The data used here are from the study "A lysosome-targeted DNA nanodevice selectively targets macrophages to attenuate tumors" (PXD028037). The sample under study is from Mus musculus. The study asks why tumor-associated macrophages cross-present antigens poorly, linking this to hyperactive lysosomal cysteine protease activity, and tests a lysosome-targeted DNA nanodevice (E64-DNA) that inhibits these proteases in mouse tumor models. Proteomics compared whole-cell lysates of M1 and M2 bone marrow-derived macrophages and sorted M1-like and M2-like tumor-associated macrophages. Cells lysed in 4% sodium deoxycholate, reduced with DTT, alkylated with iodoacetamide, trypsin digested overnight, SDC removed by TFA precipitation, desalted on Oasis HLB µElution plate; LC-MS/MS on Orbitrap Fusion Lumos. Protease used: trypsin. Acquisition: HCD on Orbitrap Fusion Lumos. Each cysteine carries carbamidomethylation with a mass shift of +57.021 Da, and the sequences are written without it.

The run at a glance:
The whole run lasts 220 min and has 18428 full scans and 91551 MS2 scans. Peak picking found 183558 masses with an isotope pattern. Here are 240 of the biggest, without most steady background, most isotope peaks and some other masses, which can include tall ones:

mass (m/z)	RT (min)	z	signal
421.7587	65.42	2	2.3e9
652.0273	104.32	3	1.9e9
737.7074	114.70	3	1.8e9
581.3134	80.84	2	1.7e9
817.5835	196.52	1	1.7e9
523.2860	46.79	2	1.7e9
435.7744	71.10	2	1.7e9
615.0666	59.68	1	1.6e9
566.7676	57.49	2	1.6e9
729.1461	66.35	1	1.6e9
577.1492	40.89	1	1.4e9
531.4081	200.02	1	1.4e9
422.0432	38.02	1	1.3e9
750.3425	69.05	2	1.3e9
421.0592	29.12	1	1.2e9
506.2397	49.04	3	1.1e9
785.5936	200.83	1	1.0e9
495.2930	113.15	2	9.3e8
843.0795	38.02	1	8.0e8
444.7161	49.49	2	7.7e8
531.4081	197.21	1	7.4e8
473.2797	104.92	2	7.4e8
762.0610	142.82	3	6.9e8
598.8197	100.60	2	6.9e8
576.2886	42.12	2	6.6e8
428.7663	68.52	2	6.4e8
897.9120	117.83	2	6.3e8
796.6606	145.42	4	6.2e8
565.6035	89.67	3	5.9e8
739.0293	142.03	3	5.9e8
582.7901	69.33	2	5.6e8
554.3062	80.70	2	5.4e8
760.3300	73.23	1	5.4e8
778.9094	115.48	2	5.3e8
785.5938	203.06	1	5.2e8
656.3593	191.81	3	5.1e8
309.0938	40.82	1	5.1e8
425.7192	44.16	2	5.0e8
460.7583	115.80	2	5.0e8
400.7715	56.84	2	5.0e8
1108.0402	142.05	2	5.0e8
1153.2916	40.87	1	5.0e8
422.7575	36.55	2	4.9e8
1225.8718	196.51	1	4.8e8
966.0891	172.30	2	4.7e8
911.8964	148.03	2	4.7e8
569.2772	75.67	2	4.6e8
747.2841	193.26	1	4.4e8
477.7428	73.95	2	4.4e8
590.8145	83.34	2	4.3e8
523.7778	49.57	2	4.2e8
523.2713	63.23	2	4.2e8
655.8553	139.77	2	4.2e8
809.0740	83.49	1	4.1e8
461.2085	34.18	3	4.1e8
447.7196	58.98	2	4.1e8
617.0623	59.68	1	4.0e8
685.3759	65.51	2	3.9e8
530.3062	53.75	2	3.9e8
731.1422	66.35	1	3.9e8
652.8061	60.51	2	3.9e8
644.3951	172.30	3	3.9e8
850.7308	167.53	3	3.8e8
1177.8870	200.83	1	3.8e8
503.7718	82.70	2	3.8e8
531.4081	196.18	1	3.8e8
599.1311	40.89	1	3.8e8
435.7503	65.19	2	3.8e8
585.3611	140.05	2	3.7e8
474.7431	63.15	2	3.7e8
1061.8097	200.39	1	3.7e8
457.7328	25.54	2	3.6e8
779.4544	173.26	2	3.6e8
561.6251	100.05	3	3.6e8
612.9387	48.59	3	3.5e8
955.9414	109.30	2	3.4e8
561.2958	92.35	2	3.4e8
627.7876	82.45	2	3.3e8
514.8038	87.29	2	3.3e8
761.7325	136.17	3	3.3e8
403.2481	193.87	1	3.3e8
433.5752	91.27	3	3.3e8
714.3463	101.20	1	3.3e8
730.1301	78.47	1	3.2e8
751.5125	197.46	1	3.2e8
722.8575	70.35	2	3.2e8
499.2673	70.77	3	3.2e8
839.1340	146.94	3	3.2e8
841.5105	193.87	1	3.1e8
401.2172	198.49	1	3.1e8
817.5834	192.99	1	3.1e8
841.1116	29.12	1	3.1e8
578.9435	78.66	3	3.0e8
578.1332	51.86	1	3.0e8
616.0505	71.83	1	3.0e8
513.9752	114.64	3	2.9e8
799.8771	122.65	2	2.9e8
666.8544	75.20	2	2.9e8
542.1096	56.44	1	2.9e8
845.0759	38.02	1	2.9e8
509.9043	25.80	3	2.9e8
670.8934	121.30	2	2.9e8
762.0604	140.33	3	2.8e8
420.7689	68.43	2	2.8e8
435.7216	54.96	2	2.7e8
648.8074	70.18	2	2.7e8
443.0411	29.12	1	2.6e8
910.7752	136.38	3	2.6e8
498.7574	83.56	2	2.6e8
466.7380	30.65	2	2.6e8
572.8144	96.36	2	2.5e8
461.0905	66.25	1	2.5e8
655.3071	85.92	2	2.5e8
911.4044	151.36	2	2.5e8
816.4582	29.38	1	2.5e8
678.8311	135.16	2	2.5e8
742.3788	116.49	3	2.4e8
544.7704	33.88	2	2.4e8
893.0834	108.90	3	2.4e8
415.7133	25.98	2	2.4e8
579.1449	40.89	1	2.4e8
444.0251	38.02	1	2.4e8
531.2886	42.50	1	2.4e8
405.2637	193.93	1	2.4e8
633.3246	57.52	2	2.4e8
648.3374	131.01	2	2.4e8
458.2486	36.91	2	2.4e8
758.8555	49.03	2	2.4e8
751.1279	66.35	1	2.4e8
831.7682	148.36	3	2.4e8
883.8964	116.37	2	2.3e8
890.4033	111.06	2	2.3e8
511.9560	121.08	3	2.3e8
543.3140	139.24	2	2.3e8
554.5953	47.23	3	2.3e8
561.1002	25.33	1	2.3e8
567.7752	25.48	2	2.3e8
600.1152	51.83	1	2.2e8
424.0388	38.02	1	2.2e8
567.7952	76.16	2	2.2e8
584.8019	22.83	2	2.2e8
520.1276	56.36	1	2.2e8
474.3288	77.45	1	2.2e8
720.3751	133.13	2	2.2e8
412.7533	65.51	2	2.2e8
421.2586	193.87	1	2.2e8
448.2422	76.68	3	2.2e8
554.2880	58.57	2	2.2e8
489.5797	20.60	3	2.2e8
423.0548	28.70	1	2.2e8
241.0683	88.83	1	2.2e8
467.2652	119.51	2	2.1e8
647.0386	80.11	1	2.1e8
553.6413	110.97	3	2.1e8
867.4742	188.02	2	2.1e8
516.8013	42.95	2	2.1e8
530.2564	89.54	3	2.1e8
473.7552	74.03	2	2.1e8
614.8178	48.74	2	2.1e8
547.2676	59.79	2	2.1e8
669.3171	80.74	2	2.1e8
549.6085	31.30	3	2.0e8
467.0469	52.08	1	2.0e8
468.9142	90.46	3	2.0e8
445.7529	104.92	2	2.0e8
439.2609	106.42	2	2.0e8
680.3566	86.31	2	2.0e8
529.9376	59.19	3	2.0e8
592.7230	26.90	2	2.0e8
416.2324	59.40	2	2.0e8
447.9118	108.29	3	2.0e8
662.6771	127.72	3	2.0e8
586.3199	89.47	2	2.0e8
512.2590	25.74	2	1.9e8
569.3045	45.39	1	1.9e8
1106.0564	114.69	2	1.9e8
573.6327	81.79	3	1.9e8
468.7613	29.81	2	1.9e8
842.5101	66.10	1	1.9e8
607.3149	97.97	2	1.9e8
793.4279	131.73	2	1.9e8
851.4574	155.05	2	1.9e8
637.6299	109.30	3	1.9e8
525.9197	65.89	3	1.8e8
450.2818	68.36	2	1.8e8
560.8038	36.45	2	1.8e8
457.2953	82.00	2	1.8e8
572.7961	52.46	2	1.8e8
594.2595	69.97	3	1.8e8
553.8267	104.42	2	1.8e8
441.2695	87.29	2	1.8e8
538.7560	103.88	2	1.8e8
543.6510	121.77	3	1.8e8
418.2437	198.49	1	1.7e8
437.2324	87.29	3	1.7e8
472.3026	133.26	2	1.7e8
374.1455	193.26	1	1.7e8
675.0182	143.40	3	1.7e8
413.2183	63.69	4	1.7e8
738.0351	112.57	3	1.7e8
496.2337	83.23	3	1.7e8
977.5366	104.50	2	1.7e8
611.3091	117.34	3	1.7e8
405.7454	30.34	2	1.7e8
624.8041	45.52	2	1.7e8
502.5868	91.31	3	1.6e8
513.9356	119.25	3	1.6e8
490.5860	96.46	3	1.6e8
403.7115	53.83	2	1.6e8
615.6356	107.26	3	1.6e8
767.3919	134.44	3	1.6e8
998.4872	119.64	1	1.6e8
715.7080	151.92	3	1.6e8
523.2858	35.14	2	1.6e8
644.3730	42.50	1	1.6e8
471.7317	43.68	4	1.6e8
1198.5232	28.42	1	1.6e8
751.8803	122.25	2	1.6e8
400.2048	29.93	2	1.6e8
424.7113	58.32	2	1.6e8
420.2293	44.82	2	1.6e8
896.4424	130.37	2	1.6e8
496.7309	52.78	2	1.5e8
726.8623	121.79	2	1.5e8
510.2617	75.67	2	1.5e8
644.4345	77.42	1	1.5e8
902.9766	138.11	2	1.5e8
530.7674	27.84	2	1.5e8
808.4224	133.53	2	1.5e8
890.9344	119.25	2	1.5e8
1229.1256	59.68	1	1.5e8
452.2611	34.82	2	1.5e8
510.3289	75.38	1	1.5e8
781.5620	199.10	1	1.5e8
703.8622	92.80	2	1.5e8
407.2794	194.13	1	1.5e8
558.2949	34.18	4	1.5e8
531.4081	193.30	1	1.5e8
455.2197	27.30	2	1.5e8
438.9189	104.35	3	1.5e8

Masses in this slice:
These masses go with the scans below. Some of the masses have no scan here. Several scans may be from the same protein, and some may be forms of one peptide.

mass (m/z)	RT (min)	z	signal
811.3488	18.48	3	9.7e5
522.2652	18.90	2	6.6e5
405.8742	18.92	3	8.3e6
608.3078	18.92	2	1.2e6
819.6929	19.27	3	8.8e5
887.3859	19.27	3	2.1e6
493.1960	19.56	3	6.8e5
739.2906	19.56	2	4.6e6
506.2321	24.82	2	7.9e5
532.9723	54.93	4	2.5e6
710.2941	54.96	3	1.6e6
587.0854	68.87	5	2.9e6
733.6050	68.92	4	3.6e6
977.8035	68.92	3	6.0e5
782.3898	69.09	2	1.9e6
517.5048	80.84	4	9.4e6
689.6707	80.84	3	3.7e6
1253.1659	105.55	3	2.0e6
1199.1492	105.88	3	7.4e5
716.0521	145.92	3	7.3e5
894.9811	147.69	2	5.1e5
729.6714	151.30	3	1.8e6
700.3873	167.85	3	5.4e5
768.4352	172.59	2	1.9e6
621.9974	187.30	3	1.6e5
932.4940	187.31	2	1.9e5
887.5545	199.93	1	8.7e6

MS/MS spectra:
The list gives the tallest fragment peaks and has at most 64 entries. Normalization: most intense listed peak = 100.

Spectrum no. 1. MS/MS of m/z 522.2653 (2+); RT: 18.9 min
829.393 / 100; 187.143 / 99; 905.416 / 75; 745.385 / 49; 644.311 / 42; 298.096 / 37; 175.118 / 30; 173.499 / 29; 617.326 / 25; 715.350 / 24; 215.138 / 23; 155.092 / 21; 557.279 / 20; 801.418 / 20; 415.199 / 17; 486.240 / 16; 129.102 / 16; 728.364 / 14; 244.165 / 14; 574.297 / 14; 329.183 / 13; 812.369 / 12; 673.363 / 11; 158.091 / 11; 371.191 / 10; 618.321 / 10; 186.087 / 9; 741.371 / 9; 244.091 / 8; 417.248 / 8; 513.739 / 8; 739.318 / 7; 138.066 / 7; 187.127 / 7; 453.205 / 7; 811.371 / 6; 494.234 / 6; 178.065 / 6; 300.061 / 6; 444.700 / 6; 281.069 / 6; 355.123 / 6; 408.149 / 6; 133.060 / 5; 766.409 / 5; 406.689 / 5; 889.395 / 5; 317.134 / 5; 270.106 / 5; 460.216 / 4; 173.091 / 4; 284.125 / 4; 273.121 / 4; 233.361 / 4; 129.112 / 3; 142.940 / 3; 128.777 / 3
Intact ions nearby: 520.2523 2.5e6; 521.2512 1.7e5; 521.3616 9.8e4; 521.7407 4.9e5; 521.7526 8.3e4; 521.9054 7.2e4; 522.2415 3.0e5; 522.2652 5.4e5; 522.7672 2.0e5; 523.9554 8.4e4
Best candidate: TINASASHSR 0.99
Assigned peaks: 829.393: y8, 187.143: a2, 644.311: y6, 175.118: y1, 715.350: y7, 215.138: b2, 557.279: y5, 415.199: y8++, 486.240: y4, 329.183: b3, 812.369: y8-NH3, 158.091: y1-NH3, 186.087: internal-NA, 811.371: y8-H2O, 406.689: y8-NH3++, 273.121: internal-NAS, 129.112: imm R

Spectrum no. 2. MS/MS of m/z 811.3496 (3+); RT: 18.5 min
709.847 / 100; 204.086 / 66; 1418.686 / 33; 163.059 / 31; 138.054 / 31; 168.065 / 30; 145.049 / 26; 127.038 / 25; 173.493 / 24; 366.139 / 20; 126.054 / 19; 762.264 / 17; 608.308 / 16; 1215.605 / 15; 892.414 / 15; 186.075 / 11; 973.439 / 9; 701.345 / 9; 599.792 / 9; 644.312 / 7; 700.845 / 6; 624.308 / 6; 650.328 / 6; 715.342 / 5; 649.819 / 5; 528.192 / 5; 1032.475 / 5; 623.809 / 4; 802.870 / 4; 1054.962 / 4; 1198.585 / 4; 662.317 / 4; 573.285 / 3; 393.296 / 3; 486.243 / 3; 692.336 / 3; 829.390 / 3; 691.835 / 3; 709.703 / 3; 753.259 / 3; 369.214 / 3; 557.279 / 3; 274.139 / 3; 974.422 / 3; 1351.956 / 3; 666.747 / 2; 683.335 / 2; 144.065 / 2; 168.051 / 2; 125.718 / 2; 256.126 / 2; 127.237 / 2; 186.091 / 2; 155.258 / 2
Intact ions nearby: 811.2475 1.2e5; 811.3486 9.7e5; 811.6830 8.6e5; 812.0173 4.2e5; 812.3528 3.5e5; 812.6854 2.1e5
Best candidate: TATIN(+1216.42)ASASHSR 0.90
Assigned peaks: 709.847: Y1++, 204.086: ox HexNAc, 1418.686: Y1, 138.054: ox HexNAc fragment, 168.065: ox HexNAc-2H2O, 366.139: ox HexHexNAc, 608.308: Y0++, 1215.605: Y0, 892.414: Y3++, 186.075: ox HexNAc-H2O, 973.439: Y4++, 644.312: y6, 715.342: y7, 528.192: ox Hex2HexNAc, 486.243: y4, 829.390: y8, 369.214: b4-H2O, 557.279: y5, 274.139: b3, 144.065: ox HexNAc fragment, 256.126: b3-H2O

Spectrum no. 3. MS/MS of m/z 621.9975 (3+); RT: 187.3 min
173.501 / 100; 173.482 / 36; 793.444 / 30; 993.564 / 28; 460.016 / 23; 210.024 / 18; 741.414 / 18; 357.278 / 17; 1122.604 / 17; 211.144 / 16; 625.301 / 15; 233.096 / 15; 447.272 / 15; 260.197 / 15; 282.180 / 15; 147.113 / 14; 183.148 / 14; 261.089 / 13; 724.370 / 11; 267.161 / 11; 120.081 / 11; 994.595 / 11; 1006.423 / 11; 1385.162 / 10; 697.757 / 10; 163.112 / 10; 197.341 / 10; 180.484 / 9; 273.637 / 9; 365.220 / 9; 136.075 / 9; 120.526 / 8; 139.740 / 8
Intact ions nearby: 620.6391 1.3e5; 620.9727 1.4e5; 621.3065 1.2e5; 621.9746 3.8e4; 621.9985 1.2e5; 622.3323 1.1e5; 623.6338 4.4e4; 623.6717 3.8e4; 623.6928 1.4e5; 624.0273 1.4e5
Best candidate: MEPLATVESLEQYLLK 0.90
Assigned peaks: 793.444: y6, 993.564: y8, 1122.604: y9, 625.301: b6-H2O, 233.096: a2, 260.197: y2, 282.180: internal-PLA, 147.113: y1, 261.089: b2, 724.370: b7-H2O, 136.075: imm Y

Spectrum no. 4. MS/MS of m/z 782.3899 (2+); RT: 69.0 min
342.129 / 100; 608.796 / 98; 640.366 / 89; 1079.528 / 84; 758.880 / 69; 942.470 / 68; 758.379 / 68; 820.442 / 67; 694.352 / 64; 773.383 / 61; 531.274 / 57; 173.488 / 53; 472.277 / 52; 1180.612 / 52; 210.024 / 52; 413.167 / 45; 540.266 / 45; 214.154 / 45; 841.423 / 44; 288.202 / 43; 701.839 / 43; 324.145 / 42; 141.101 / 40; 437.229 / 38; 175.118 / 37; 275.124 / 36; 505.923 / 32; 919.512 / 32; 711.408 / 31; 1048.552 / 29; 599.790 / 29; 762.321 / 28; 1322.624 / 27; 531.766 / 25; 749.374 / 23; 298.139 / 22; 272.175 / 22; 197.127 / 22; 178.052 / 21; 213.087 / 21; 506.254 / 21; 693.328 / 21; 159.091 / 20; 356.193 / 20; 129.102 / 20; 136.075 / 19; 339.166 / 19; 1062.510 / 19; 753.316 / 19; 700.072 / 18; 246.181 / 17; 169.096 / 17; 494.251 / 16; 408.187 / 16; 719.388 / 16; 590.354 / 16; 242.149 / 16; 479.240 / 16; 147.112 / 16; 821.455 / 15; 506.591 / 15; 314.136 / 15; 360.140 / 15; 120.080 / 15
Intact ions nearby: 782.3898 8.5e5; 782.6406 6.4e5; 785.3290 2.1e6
Best candidate: QINCEVTESSGIVK 0.99
Assigned peaks: 820.442: y8, 773.383: prec-H2O++, 214.154: a2, 919.512: y9, 1048.552: y10, 1322.624: y12, 356.193: b3, 129.102: y1-H2O, 339.166: b3-NH3, 246.181: y2, 719.388: y7, 590.354: y6, 242.149: b2, 147.112: y1

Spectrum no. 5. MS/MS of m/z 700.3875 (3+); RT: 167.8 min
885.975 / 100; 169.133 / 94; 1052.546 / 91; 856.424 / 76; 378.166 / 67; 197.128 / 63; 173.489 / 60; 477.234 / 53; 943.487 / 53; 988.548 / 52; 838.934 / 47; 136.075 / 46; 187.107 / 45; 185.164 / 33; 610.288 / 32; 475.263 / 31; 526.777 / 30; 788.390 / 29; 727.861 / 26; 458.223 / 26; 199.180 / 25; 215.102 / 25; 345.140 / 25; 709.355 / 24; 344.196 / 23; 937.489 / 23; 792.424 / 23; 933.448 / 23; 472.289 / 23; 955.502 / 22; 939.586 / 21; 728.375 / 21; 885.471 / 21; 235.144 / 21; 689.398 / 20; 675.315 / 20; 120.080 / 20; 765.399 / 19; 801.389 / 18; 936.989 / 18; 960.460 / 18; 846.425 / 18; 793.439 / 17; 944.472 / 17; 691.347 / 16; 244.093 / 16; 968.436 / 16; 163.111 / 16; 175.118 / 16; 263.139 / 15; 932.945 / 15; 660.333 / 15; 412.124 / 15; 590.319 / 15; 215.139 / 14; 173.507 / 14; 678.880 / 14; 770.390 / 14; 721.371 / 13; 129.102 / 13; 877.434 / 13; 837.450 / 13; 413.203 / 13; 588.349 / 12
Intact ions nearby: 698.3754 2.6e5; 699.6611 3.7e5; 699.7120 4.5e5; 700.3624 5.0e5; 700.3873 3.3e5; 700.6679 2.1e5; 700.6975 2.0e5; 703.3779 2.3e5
Best candidate: LLPVFAQTFQHTMLPSIR 0.90
Assigned peaks: 838.934: y14++, 199.180: a2, 937.489: y8-NH3, 472.289: y4, 120.080: imm F, 765.399: y13++, 936.989: y16++, 175.118: y1, 721.371: y12-NH3++

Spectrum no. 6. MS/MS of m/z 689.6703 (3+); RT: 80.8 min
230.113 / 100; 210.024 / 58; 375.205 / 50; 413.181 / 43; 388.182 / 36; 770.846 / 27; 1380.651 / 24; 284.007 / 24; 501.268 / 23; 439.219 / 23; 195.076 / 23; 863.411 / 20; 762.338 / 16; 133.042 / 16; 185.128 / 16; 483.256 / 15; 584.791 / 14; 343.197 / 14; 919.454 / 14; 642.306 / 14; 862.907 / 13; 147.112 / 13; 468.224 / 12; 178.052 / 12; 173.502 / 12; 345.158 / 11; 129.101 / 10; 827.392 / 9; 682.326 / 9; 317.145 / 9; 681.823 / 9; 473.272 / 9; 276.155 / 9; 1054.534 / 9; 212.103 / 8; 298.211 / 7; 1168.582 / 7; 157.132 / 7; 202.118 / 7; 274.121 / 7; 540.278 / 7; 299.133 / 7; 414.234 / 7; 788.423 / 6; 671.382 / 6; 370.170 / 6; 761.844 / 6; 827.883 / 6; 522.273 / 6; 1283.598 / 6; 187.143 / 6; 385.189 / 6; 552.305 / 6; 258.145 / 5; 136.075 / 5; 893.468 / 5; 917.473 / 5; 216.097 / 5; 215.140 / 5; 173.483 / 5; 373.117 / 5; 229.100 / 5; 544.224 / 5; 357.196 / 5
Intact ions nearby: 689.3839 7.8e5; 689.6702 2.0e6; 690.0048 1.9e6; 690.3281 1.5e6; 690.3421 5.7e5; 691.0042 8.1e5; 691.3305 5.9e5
Best candidate: TQIAICPN(+0.98)NHEVHIYEK 0.98
Assigned peaks: 230.113: b2, 770.846: y12++, 1380.651: y11, 439.219: y3, 863.411: y14++ isotope, 762.338: y12-NH3++, 133.042: imm C(cam), 185.128: internal-IA, 584.791: y9++, 343.197: b3, 919.454: y15++, 642.306: y10++, 862.907: y14++, 147.112: y1, 345.158: internal-AIC, 129.101: y1-H2O, 827.392: y13++, 682.326: y11-NH3++, 681.823: y11-H2O++, 276.155: y2, 1054.534: y8, 212.103: b2-H2O, 298.211: internal-IAI, 1168.582: y9, 157.132: internal-IA-CO, 202.118: a2, 274.121: internal-IC, 414.234: b4, 788.423: y6, 761.844: y12-H2O++, 1283.598: y10, 552.305: y4, 258.145: y2-H2O, 136.075: imm Y, 917.473: y7, 373.117: internal-CPN(+0.98)

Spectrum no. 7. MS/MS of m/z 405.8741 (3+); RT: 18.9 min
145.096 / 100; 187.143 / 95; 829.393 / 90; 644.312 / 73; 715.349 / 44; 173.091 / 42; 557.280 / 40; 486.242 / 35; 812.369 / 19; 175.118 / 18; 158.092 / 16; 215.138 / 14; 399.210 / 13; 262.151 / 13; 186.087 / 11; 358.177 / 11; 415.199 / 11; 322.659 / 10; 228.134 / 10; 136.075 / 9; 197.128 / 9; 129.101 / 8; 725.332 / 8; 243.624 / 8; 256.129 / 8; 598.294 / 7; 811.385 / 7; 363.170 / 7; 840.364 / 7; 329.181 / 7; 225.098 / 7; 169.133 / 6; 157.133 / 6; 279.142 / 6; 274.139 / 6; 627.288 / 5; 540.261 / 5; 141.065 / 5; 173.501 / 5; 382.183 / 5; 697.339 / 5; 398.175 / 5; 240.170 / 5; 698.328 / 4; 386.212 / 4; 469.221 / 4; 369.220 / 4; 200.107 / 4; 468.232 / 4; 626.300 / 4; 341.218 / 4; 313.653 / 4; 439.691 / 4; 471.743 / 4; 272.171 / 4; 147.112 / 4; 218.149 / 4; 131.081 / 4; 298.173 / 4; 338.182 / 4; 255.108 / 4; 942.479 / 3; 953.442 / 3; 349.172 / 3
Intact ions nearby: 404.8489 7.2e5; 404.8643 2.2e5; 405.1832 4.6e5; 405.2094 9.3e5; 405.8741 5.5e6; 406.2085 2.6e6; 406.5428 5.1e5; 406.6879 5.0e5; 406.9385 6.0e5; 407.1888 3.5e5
Relative to scan 1, this peptide measures about 172.08 Da heavier. The two peak together, so the shorter may have broken off the longer in the ion source. Shared peaks include that scan's y1, y4, y5, y6, y7, y8 and y8++.
Best candidate: TATINASASHSR 0.99
Assigned peaks: 145.096: a2, 187.143: internal-TI-CO, 829.393: y8, 644.312: y6, 715.349: y7, 173.091: b2, 557.280: y5, 486.242: y4, 812.369: y8-NH3, 175.118: y1, 158.092: y1-NH3, 215.138: internal-TI, 399.210: y3, 262.151: y2, 186.087: internal-NA, 358.177: y7++, 415.199: y8++, 322.659: y6++, 228.134: internal-IN, 197.128: internal-TI-H2O, 243.624: y4++, 256.129: b3-H2O, 811.385: y8-H2O, 329.181: internal-TIN, 225.098: internal-SH, 279.142: y5++, 274.139: b3, 627.288: y6-NH3, 382.183: y3-NH3, 697.339: y7-H2O, 698.328: y7-NH3, 200.107: y3++, 468.232: y4-H2O, 626.300: y6-H2O, 313.653: y6-H2O++, 471.743: y9++, 942.479: y9, 349.172: y7-H2O++

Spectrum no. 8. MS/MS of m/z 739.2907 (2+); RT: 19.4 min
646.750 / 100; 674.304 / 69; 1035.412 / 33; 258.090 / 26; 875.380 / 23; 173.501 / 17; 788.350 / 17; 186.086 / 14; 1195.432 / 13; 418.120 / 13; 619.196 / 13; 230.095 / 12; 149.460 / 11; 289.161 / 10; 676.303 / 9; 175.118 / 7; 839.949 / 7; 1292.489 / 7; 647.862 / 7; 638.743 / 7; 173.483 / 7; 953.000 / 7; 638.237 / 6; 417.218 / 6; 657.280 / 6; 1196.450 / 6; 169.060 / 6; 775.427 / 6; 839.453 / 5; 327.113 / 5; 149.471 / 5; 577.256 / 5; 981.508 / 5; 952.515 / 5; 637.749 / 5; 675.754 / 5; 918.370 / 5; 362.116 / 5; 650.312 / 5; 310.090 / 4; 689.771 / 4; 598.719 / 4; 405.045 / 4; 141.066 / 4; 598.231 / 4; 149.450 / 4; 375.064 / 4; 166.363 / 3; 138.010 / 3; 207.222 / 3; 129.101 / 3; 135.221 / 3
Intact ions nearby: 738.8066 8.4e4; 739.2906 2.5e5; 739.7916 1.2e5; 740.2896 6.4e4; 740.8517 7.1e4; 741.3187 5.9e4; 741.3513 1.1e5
Best candidate: ANPCCSNPCQNR 0.99
Assigned peaks: 646.750: y10++, 674.304: y5, 1035.412: y8, 258.090: internal-PC, 875.380: y7, 788.350: y6, 186.086: b2, 1195.432: y9, 418.120: internal-PCC, 619.196: internal-PCCSN, 230.095: internal-PC-CO, 289.161: y2, 175.118: y1, 1292.489: y10, 638.743: y10-NH3++ isotope, 638.237: y10-NH3++, 417.218: y3, 657.280: y5-NH3, 169.060: b2-NH3, 577.256: y4, 637.749: y10-H2O++, 362.116: internal-CSN, 598.231: y9++

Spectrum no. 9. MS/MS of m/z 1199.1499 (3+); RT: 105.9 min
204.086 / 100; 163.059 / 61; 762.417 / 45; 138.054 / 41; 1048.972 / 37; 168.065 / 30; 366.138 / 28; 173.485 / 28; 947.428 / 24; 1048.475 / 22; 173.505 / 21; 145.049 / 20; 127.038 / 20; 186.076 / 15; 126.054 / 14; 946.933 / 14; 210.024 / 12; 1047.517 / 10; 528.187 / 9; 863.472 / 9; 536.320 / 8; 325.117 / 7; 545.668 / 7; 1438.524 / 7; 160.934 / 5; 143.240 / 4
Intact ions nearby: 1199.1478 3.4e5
Best candidate: TGFYGEN(+1702.58)CTTPEFLTR 0.90
Assigned peaks: 204.086: ox HexNAc, 762.417: y6, 138.054: ox HexNAc fragment, 1048.972: Y1++ isotope, 168.065: ox HexNAc-2H2O, 366.138: ox HexHexNAc, 947.428: Y0++ isotope, 1048.475: Y1++, 186.076: ox HexNAc-H2O, 946.933: Y0++, 528.187: ox Hex2HexNAc, 863.472: y7, 536.320: y4

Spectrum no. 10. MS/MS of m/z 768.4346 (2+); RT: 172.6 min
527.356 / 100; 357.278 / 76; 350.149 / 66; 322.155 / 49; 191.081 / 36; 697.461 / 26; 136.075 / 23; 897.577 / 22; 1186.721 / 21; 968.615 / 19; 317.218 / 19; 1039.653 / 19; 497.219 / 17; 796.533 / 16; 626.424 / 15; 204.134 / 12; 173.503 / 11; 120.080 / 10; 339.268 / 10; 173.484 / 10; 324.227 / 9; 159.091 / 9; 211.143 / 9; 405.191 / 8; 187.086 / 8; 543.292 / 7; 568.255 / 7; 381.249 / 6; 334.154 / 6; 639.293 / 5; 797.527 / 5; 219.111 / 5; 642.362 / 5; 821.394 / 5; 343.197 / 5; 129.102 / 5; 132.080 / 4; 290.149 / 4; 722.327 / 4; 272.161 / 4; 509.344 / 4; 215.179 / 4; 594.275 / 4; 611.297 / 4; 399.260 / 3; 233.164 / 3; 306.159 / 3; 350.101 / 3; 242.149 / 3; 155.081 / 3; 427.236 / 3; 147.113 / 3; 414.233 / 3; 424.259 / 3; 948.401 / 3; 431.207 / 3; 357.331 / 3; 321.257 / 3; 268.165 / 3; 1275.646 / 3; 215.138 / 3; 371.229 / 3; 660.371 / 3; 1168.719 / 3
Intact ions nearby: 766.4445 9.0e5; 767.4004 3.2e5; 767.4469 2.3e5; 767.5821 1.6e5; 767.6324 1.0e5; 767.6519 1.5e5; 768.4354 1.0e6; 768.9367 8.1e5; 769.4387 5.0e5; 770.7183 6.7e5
Best candidate: YWFAATVAVPLIGK 0.99
Assigned peaks: 527.356: y5, 350.149: b2, 322.155: a2, 697.461: y7, 136.075: imm Y, 897.577: y9, 1186.721: y12, 968.615: y10, 317.218: y3, 1039.653: y11, 497.219: b3, 796.533: y8, 626.424: y6, 204.134: y2, 120.080: imm F, 324.227: internal-PLI, 159.091: imm W, 211.143: internal-PL, 405.191: internal-WFA, 568.255: b4, 381.249: internal-AVPL, 334.154: internal-WF, 639.293: b5, 219.111: internal-FA, 821.394: b7-H2O, 343.197: internal-AATV, 129.102: y1-H2O, 290.149: internal-FAA, 722.327: b6-H2O, 272.161: internal-ATV, 611.297: a5, 306.159: internal-WF-CO, 147.113: y1, 268.165: internal-AVP, 371.229: internal-TVAV, 1168.719: y12-H2O

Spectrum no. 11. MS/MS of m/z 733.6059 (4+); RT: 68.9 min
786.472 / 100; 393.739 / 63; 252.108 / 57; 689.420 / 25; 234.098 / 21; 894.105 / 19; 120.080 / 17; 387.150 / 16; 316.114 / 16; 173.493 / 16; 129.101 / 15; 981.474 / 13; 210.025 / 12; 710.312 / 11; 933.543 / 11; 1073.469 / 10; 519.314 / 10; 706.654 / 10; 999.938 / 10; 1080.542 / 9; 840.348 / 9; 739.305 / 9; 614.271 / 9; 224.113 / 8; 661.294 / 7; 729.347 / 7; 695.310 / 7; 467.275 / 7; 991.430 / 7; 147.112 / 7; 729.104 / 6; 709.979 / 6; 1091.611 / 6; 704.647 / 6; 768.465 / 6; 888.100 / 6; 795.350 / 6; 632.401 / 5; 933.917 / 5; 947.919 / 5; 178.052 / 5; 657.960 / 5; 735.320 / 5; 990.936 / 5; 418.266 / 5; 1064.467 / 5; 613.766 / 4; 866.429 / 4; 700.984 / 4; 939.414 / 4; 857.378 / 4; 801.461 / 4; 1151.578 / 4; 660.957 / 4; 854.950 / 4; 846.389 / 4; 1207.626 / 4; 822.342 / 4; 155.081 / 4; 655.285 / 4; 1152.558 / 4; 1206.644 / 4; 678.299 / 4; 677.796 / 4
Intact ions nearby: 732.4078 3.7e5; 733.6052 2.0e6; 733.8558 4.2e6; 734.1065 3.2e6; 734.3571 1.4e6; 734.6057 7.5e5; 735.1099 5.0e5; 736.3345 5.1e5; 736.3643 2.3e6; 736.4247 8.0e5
Best candidate: GGHPSSSETKEEQNKEDGTFPGLTGTLK 0.99
Assigned peaks: 786.472: y8, 393.739: y8++, 252.108: b3, 689.420: y7, 234.098: b3-H2O, 894.105: y25+++, 120.080: imm F, 387.150: internal-EEQ, 129.101: y1-H2O, 933.543: y9, 1073.469: b20++, 519.314: y5, 999.938: b19++, 840.348: b9, 739.305: b8, 614.271: b17+++, 224.113: a3, 729.347: prec-NH3++++, 467.275: y9++, 991.430: b19-NH3++, 147.112: y1, 729.104: prec-H2O++++, 1091.611: y11, 768.465: y8-H2O, 632.401: y6, 990.936: b19-H2O++, 418.266: y4, 1064.467: b20-H2O++, 613.766: b12++, 822.342: b9-H2O, 155.081: internal-PG, 1206.644: y12, 678.299: b13++ isotope, 677.796: b13++

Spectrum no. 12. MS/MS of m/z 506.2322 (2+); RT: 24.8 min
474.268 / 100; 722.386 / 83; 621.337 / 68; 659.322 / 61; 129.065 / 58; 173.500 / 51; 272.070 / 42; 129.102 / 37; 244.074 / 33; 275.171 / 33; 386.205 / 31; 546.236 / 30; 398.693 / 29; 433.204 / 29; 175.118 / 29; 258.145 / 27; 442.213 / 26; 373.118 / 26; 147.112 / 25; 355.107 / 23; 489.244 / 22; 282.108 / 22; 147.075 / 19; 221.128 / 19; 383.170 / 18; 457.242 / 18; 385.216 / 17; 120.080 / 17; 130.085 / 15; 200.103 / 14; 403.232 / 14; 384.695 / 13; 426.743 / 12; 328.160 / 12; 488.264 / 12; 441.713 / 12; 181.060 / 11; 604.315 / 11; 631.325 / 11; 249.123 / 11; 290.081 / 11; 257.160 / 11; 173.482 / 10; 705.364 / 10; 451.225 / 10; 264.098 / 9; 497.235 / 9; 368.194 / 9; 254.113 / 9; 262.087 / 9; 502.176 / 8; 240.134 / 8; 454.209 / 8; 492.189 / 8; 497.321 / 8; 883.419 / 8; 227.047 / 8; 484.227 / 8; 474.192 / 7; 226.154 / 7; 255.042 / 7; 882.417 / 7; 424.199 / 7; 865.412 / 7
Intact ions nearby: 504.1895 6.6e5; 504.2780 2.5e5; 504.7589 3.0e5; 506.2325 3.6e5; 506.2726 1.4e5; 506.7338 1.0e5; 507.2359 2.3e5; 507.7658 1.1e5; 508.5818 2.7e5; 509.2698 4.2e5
Best candidate: ECTFAQQK 0.99
Assigned peaks: 474.268: y4, 722.386: y6, 621.337: y5, 272.070: b2-H2O, 129.102: y1-H2O, 275.171: y2, 386.205: y3-NH3, 258.145: y2-NH3, 373.118: b3-H2O, 147.112: y1, 221.128: internal-TF-CO, 457.242: y4-NH3, 120.080: imm F, 130.085: y1-NH3, 200.103: internal-AQ, 403.232: y3, 328.160: internal-AQQ, 441.713: y7++, 604.315: y5-NH3, 249.123: internal-TF, 290.081: b2, 257.160: y2-H2O, 705.364: y6-NH3, 262.087: a2, 883.419: y7 isotope, 882.417: y7

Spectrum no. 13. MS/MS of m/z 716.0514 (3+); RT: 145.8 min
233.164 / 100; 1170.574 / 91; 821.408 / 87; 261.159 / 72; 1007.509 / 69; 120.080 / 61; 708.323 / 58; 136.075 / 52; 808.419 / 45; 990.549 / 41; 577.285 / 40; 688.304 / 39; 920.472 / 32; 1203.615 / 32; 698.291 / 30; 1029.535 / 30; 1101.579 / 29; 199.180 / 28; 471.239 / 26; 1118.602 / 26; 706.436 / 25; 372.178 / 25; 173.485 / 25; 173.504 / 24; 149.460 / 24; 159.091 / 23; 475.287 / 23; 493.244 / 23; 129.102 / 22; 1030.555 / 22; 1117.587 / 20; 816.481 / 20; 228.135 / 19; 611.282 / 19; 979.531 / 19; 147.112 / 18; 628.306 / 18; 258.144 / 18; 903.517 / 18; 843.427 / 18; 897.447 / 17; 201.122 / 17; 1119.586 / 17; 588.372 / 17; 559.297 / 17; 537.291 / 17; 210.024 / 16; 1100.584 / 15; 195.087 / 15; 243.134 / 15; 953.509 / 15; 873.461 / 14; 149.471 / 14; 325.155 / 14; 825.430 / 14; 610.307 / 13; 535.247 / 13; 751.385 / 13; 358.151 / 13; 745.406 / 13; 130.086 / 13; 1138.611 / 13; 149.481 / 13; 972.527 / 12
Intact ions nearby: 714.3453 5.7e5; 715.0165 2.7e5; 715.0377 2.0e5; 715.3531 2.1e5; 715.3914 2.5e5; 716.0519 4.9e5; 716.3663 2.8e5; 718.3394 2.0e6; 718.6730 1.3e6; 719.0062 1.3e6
Best candidate: SGLNQGAISSLQSSDILNLTK 0.90
Assigned peaks: 990.549: y9, 1101.579: y10-NH3, 1118.602: y10, 475.287: y4, 129.102: y1-H2O, 816.481: y7, 611.282: b7-NH3, 147.112: y1, 628.306: b7, 258.144: b3, 903.517: y8, 897.447: b10-H2O, 588.372: y5, 1100.584: y10-H2O, 130.086: y1-NH3, 972.527: y9-H2O
Probable co-eluting peptide: LFYSVLMSDVEK/2 at m/z 715.87, with 261.159: b2, 577.285: y5, 708.323: y6, 821.408: y7, 920.472: y8, 1007.509: y9, 1170.574: y10

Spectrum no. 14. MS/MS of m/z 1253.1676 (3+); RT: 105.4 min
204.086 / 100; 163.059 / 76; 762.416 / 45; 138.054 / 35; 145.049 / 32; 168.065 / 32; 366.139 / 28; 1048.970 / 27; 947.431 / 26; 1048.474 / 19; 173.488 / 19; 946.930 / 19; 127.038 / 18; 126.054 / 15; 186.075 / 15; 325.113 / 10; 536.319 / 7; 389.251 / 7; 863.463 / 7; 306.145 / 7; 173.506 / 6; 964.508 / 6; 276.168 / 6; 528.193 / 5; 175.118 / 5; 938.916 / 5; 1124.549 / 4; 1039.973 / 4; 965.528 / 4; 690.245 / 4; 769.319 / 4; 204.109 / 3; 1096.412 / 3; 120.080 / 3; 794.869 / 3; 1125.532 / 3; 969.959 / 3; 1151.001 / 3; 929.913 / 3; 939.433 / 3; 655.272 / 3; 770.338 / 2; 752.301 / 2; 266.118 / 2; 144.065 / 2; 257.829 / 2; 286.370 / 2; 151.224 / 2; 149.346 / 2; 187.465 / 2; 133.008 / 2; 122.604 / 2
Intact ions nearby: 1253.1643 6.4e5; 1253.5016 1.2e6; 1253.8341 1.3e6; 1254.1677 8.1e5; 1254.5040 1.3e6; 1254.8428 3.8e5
Best candidate: TGFYGEN(+1864.63)CTTPEFLTR 0.90
Assigned peaks: 204.086: ox HexNAc, 762.416: y6, 138.054: ox HexNAc fragment, 168.065: ox HexNAc-2H2O, 366.139: ox HexHexNAc, 1048.970: Y1++ isotope, 947.431: Y0++ isotope, 1048.474: Y1++, 946.930: Y0++, 186.075: ox HexNAc-H2O, 536.319: y4, 389.251: y3, 863.463: y7, 306.145: b3, 964.508: y8, 276.168: y2, 528.193: ox Hex2HexNAc, 175.118: y1, 1124.549: y9, 769.319: b7, 120.080: imm F, 655.272: b6, 144.065: ox HexNAc fragment

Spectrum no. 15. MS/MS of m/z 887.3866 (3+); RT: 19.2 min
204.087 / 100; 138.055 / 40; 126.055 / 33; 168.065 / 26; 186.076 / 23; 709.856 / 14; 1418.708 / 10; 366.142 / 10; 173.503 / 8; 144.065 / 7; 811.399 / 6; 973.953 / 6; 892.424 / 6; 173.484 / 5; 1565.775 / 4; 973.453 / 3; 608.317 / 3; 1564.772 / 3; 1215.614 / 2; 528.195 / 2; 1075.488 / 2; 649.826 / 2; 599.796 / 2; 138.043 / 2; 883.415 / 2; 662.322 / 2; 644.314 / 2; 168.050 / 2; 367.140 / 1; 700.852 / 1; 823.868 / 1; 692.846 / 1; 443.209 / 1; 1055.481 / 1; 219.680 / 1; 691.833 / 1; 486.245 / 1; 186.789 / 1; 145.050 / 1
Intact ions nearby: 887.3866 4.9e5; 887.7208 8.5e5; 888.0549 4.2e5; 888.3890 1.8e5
Best candidate: no confident match

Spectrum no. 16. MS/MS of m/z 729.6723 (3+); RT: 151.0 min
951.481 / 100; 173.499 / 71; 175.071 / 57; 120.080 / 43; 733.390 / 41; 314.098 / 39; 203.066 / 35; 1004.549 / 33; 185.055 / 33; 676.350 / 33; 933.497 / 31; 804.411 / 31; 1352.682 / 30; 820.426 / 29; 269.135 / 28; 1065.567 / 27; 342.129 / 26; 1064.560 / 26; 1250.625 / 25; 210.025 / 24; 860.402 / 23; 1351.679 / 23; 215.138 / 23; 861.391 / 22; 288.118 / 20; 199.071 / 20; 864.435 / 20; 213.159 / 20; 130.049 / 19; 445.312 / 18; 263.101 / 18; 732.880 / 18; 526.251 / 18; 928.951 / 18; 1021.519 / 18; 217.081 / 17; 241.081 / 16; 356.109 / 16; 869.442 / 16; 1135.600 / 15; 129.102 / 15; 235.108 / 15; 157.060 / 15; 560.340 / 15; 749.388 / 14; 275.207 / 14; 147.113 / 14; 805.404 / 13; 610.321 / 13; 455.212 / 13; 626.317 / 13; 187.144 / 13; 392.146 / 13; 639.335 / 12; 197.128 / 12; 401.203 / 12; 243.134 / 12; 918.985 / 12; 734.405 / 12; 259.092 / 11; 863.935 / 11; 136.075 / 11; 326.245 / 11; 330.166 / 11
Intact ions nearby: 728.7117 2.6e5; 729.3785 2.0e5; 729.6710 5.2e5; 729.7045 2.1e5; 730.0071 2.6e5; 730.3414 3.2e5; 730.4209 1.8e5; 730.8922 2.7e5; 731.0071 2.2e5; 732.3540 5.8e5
Best candidate: DSEEDFLTDAIFEDDGIKK 0.99
Assigned peaks: 951.481: y8, 175.071: a2, 120.080: imm F, 314.098: b3-H2O, 203.066: b2, 185.055: b2-H2O, 676.350: y12++, 804.411: y7, 1352.682: y12 isotope, 1065.567: y9 isotope, 1064.560: y9, 1250.625: y11, 1351.679: y12, 288.118: internal-TDA, 864.435: y15++ isotope, 445.312: y4, 732.880: y13++, 1135.600: y10, 129.102: y1-H2O, 560.340: y5, 275.207: y2, 147.113: y1, 392.146: internal-EDF, 401.203: internal-LTDA, 863.935: y15++, 330.166: internal-LTD

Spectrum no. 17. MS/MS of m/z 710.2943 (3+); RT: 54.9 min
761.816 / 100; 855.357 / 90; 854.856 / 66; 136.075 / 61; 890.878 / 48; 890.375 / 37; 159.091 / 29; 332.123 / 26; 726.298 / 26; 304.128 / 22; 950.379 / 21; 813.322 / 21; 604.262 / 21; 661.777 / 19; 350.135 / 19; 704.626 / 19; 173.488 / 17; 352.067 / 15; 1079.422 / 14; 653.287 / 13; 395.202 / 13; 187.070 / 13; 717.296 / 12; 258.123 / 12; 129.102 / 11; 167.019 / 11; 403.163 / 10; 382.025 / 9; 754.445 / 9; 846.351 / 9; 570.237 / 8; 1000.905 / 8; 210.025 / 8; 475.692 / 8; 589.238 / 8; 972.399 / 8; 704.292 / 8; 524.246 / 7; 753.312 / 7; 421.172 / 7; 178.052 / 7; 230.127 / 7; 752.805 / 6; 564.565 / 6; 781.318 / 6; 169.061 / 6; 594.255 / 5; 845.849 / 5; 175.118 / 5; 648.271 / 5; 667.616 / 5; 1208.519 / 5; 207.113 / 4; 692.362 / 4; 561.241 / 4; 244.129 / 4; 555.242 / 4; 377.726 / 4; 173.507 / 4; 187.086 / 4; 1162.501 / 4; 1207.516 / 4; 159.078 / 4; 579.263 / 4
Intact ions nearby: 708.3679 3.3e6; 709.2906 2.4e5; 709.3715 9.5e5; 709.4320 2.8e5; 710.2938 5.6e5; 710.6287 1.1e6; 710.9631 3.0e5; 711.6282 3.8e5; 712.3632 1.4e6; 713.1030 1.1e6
Best candidate: EGYAWAEDKEHCEEYGR 0.99
Assigned peaks: 761.816: y12++, 855.357: y13++ isotope, 854.856: y13++, 136.075: imm Y, 890.878: y14++ isotope, 890.375: y14++, 159.091: imm W, 332.123: b3-H2O, 726.298: y11++, 950.379: y7, 813.322: y6, 604.262: y9++, 661.777: y10++, 350.135: b3, 704.626: prec-H2O+++ isotope, 1079.422: y8, 653.287: y5, 395.202: y3, 187.070: b2, 717.296: y11-H2O++, 258.123: internal-AW, 403.163: b4-H2O, 846.351: y13-H2O++ isotope, 475.692: y7++, 589.238: b5-H2O, 704.292: prec-H2O+++, 524.246: y4, 753.312: y12-H2O++ isotope, 421.172: b4, 230.127: internal-AW-CO, 752.805: y12-H2O++, 169.061: b2-H2O, 845.849: y13-H2O++, 175.118: y1, 648.271: y15+++, 1208.519: y9 isotope, 244.129: internal-DK, 1207.516: y9, 159.078: a2

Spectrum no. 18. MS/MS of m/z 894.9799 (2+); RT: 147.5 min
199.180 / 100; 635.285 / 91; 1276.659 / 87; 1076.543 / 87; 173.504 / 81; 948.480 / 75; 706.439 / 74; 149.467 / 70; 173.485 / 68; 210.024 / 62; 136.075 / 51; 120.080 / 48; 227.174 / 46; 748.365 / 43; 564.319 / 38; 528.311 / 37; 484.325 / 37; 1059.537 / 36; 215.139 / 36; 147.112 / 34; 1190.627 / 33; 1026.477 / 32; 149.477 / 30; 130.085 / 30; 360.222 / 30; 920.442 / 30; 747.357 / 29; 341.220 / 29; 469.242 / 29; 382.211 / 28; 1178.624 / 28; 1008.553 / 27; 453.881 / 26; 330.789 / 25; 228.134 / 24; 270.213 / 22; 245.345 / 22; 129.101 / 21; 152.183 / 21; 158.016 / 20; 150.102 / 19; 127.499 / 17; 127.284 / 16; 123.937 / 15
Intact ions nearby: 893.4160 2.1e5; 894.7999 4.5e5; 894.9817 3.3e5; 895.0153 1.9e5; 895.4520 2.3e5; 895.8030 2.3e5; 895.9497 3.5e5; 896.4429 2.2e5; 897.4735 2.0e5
Best candidate: IINTASIQSLICN(+0.98)NVK 0.95
Assigned peaks: 199.180: a2, 635.285: y5, 1276.659: y11, 1076.543: y9, 948.480: y8, 227.174: b2, 748.365: y6, 147.112: y1, 130.085: y1-NH3, 360.222: y3, 341.220: b3, 129.101: y1-H2O

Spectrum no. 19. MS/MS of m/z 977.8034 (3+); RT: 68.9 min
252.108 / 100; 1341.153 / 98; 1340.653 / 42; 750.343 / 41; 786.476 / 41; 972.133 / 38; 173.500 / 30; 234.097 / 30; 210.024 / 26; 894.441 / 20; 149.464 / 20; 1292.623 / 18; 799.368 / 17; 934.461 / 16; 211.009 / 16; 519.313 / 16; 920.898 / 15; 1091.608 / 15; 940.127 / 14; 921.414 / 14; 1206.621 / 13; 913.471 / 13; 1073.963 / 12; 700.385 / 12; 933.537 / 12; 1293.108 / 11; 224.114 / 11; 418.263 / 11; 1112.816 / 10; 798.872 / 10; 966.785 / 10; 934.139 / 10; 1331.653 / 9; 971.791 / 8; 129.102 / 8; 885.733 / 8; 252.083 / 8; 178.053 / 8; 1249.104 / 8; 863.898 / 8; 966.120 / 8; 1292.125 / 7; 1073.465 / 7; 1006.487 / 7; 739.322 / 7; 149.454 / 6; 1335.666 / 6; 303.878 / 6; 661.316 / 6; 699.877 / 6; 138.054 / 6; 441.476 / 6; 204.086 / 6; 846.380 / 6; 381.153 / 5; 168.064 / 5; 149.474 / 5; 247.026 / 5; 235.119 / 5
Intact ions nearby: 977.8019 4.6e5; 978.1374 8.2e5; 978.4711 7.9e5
The same neutral mass as scan 11, at another charge and at about the same time. Shared peaks include scan 11's b3, b20++, y4, y5, y8, y9, y11 and y12.
Best candidate: GGHPSSSETKEEQNKEDGTFPGLTGTLK 0.90
Assigned peaks: 252.108: b3, 1341.153: y25++ isotope, 1340.653: y25++, 786.476: y8, 972.133: prec-NH3+++, 234.097: b3-H2O, 1292.623: y24++ isotope, 799.368: b15++ isotope, 519.313: y5, 920.898: b17++, 1091.608: y11, 1206.621: y12, 1073.963: b20++ isotope, 933.537: y9, 224.114: a3, 418.263: y4, 798.872: b15++, 1331.653: y25-H2O++, 971.791: prec-H2O+++, 129.102: y1-H2O, 1292.125: y24++, 1073.465: b20++, 1335.666: y13, 235.119: internal-HP

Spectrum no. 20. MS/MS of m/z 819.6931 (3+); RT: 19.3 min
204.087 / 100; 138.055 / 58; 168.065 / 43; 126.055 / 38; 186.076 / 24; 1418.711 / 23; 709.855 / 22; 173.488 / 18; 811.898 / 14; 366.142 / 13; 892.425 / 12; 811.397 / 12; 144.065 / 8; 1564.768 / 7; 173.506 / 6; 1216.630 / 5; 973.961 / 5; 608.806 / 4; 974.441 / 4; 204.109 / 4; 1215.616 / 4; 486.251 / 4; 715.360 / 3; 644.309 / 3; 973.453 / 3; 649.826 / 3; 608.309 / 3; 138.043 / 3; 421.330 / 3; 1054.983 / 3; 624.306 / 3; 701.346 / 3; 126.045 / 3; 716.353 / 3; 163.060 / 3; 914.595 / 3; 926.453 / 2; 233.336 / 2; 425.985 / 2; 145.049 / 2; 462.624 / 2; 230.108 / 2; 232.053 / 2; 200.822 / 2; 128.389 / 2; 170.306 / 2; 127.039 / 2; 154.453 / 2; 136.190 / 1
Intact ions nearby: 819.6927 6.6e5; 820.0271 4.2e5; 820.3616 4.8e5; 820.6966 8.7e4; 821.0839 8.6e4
Best candidate: TATIN(+1241.45)ASASHSR 0.90
Assigned peaks: 204.087: ox HexNAc, 138.055: ox HexNAc fragment, 168.065: ox HexNAc-2H2O, 186.076: ox HexNAc-H2O, 1418.711: Y1, 709.855: Y1++, 811.898: Y2++ isotope, 366.142: ox HexHexNAc, 892.425: Y3++, 811.397: Y2++, 144.065: ox HexNAc fragment, 1564.768: Y1+Fuc, 1216.630: Y0 isotope, 973.961: Y4++ isotope, 608.806: Y0++ isotope, 1215.616: Y0, 486.251: y4, 715.360: y7, 644.309: y6, 973.453: Y4++, 608.309: Y0++

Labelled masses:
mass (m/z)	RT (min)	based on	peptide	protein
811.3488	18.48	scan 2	TATIN(+1216.42)ASASHSR	Ptgs2
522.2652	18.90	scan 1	TINASASHSR	Ptgs2
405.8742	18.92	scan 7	TATINASASHSR	Ptgs2
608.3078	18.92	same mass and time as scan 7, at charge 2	TATINASASHSR	Ptgs2
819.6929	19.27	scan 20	TATIN(+1241.45)ASASHSR	Ptgs2
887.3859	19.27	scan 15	unlabelled	-
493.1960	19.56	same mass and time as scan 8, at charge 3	ANPCCSNPCQNR	Ptgs2
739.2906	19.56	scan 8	ANPCCSNPCQNR	Ptgs2
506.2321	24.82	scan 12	ECTFAQQK	Itga4
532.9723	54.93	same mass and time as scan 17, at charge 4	EGYAWAEDKEHCEEYGR	Rtcb
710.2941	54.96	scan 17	EGYAWAEDKEHCEEYGR	Rtcb
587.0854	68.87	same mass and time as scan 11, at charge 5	GGHPSSSETKEEQNKEDGTFPGLTGTLK	Casp1
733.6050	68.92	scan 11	GGHPSSSETKEEQNKEDGTFPGLTGTLK	Casp1
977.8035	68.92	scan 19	GGHPSSSETKEEQNKEDGTFPGLTGTLK	Casp1
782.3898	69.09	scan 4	QINCEVTESSGIVK	Itga4
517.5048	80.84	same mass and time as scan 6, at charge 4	TQIAICPN(+0.98)NHEVHIYEK	Arpc1b
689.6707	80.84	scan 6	TQIAICPN(+0.98)NHEVHIYEK	Arpc1b
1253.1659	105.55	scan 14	TGFYGEN(+1864.63)CTTPEFLTR	Ptgs2
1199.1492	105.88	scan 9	TGFYGEN(+1702.58)CTTPEFLTR	Ptgs2
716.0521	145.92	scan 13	SGLNQGAISSLQSSDILNLTK	Hectd1
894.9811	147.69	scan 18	IINTASIQSLICN(+0.98)NVK	Ptgs2
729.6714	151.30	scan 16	DSEEDFLTDAIFEDDGIKK	Casp1
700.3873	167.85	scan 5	LLPVFAQTFQHTMLPSIR	Hectd1
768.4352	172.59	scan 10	YWFAATVAVPLIGK	Derl1
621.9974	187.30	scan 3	MEPLATVESLEQYLLK	Hectd1
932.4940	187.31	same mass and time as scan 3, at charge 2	MEPLATVESLEQYLLK	Hectd1
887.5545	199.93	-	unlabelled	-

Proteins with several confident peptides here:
- Scans 1, 2, 7, 8, 9, 14, 18 and 20: 5 peptides of Prostaglandin G/H synthase 2 (Ptgs2, Q05769). These scans cover residues 18-29, 47-62, 544-559 and 576-587 of its 604 residues.
- Scans 3, 5 and 13: 3 peptides of E3 ubiquitin-protein ligase HECTD1 (Hectd1, Q69ZR2). These scans cover residues 525-542, 1027-1042 and 1966-1986 of its 2618 residues.
- Scans 4 and 12: 2 peptides of Integrin alpha-4 (Itga4, Q00651). These scans cover residues 702-715 and 867-874 of its 1039 residues.
- Scans 11, 16 and 19: 2 peptides of Caspase-1 (Casp1, P29452). These scans cover residues 106-133 and 300-318 of its 402 residues.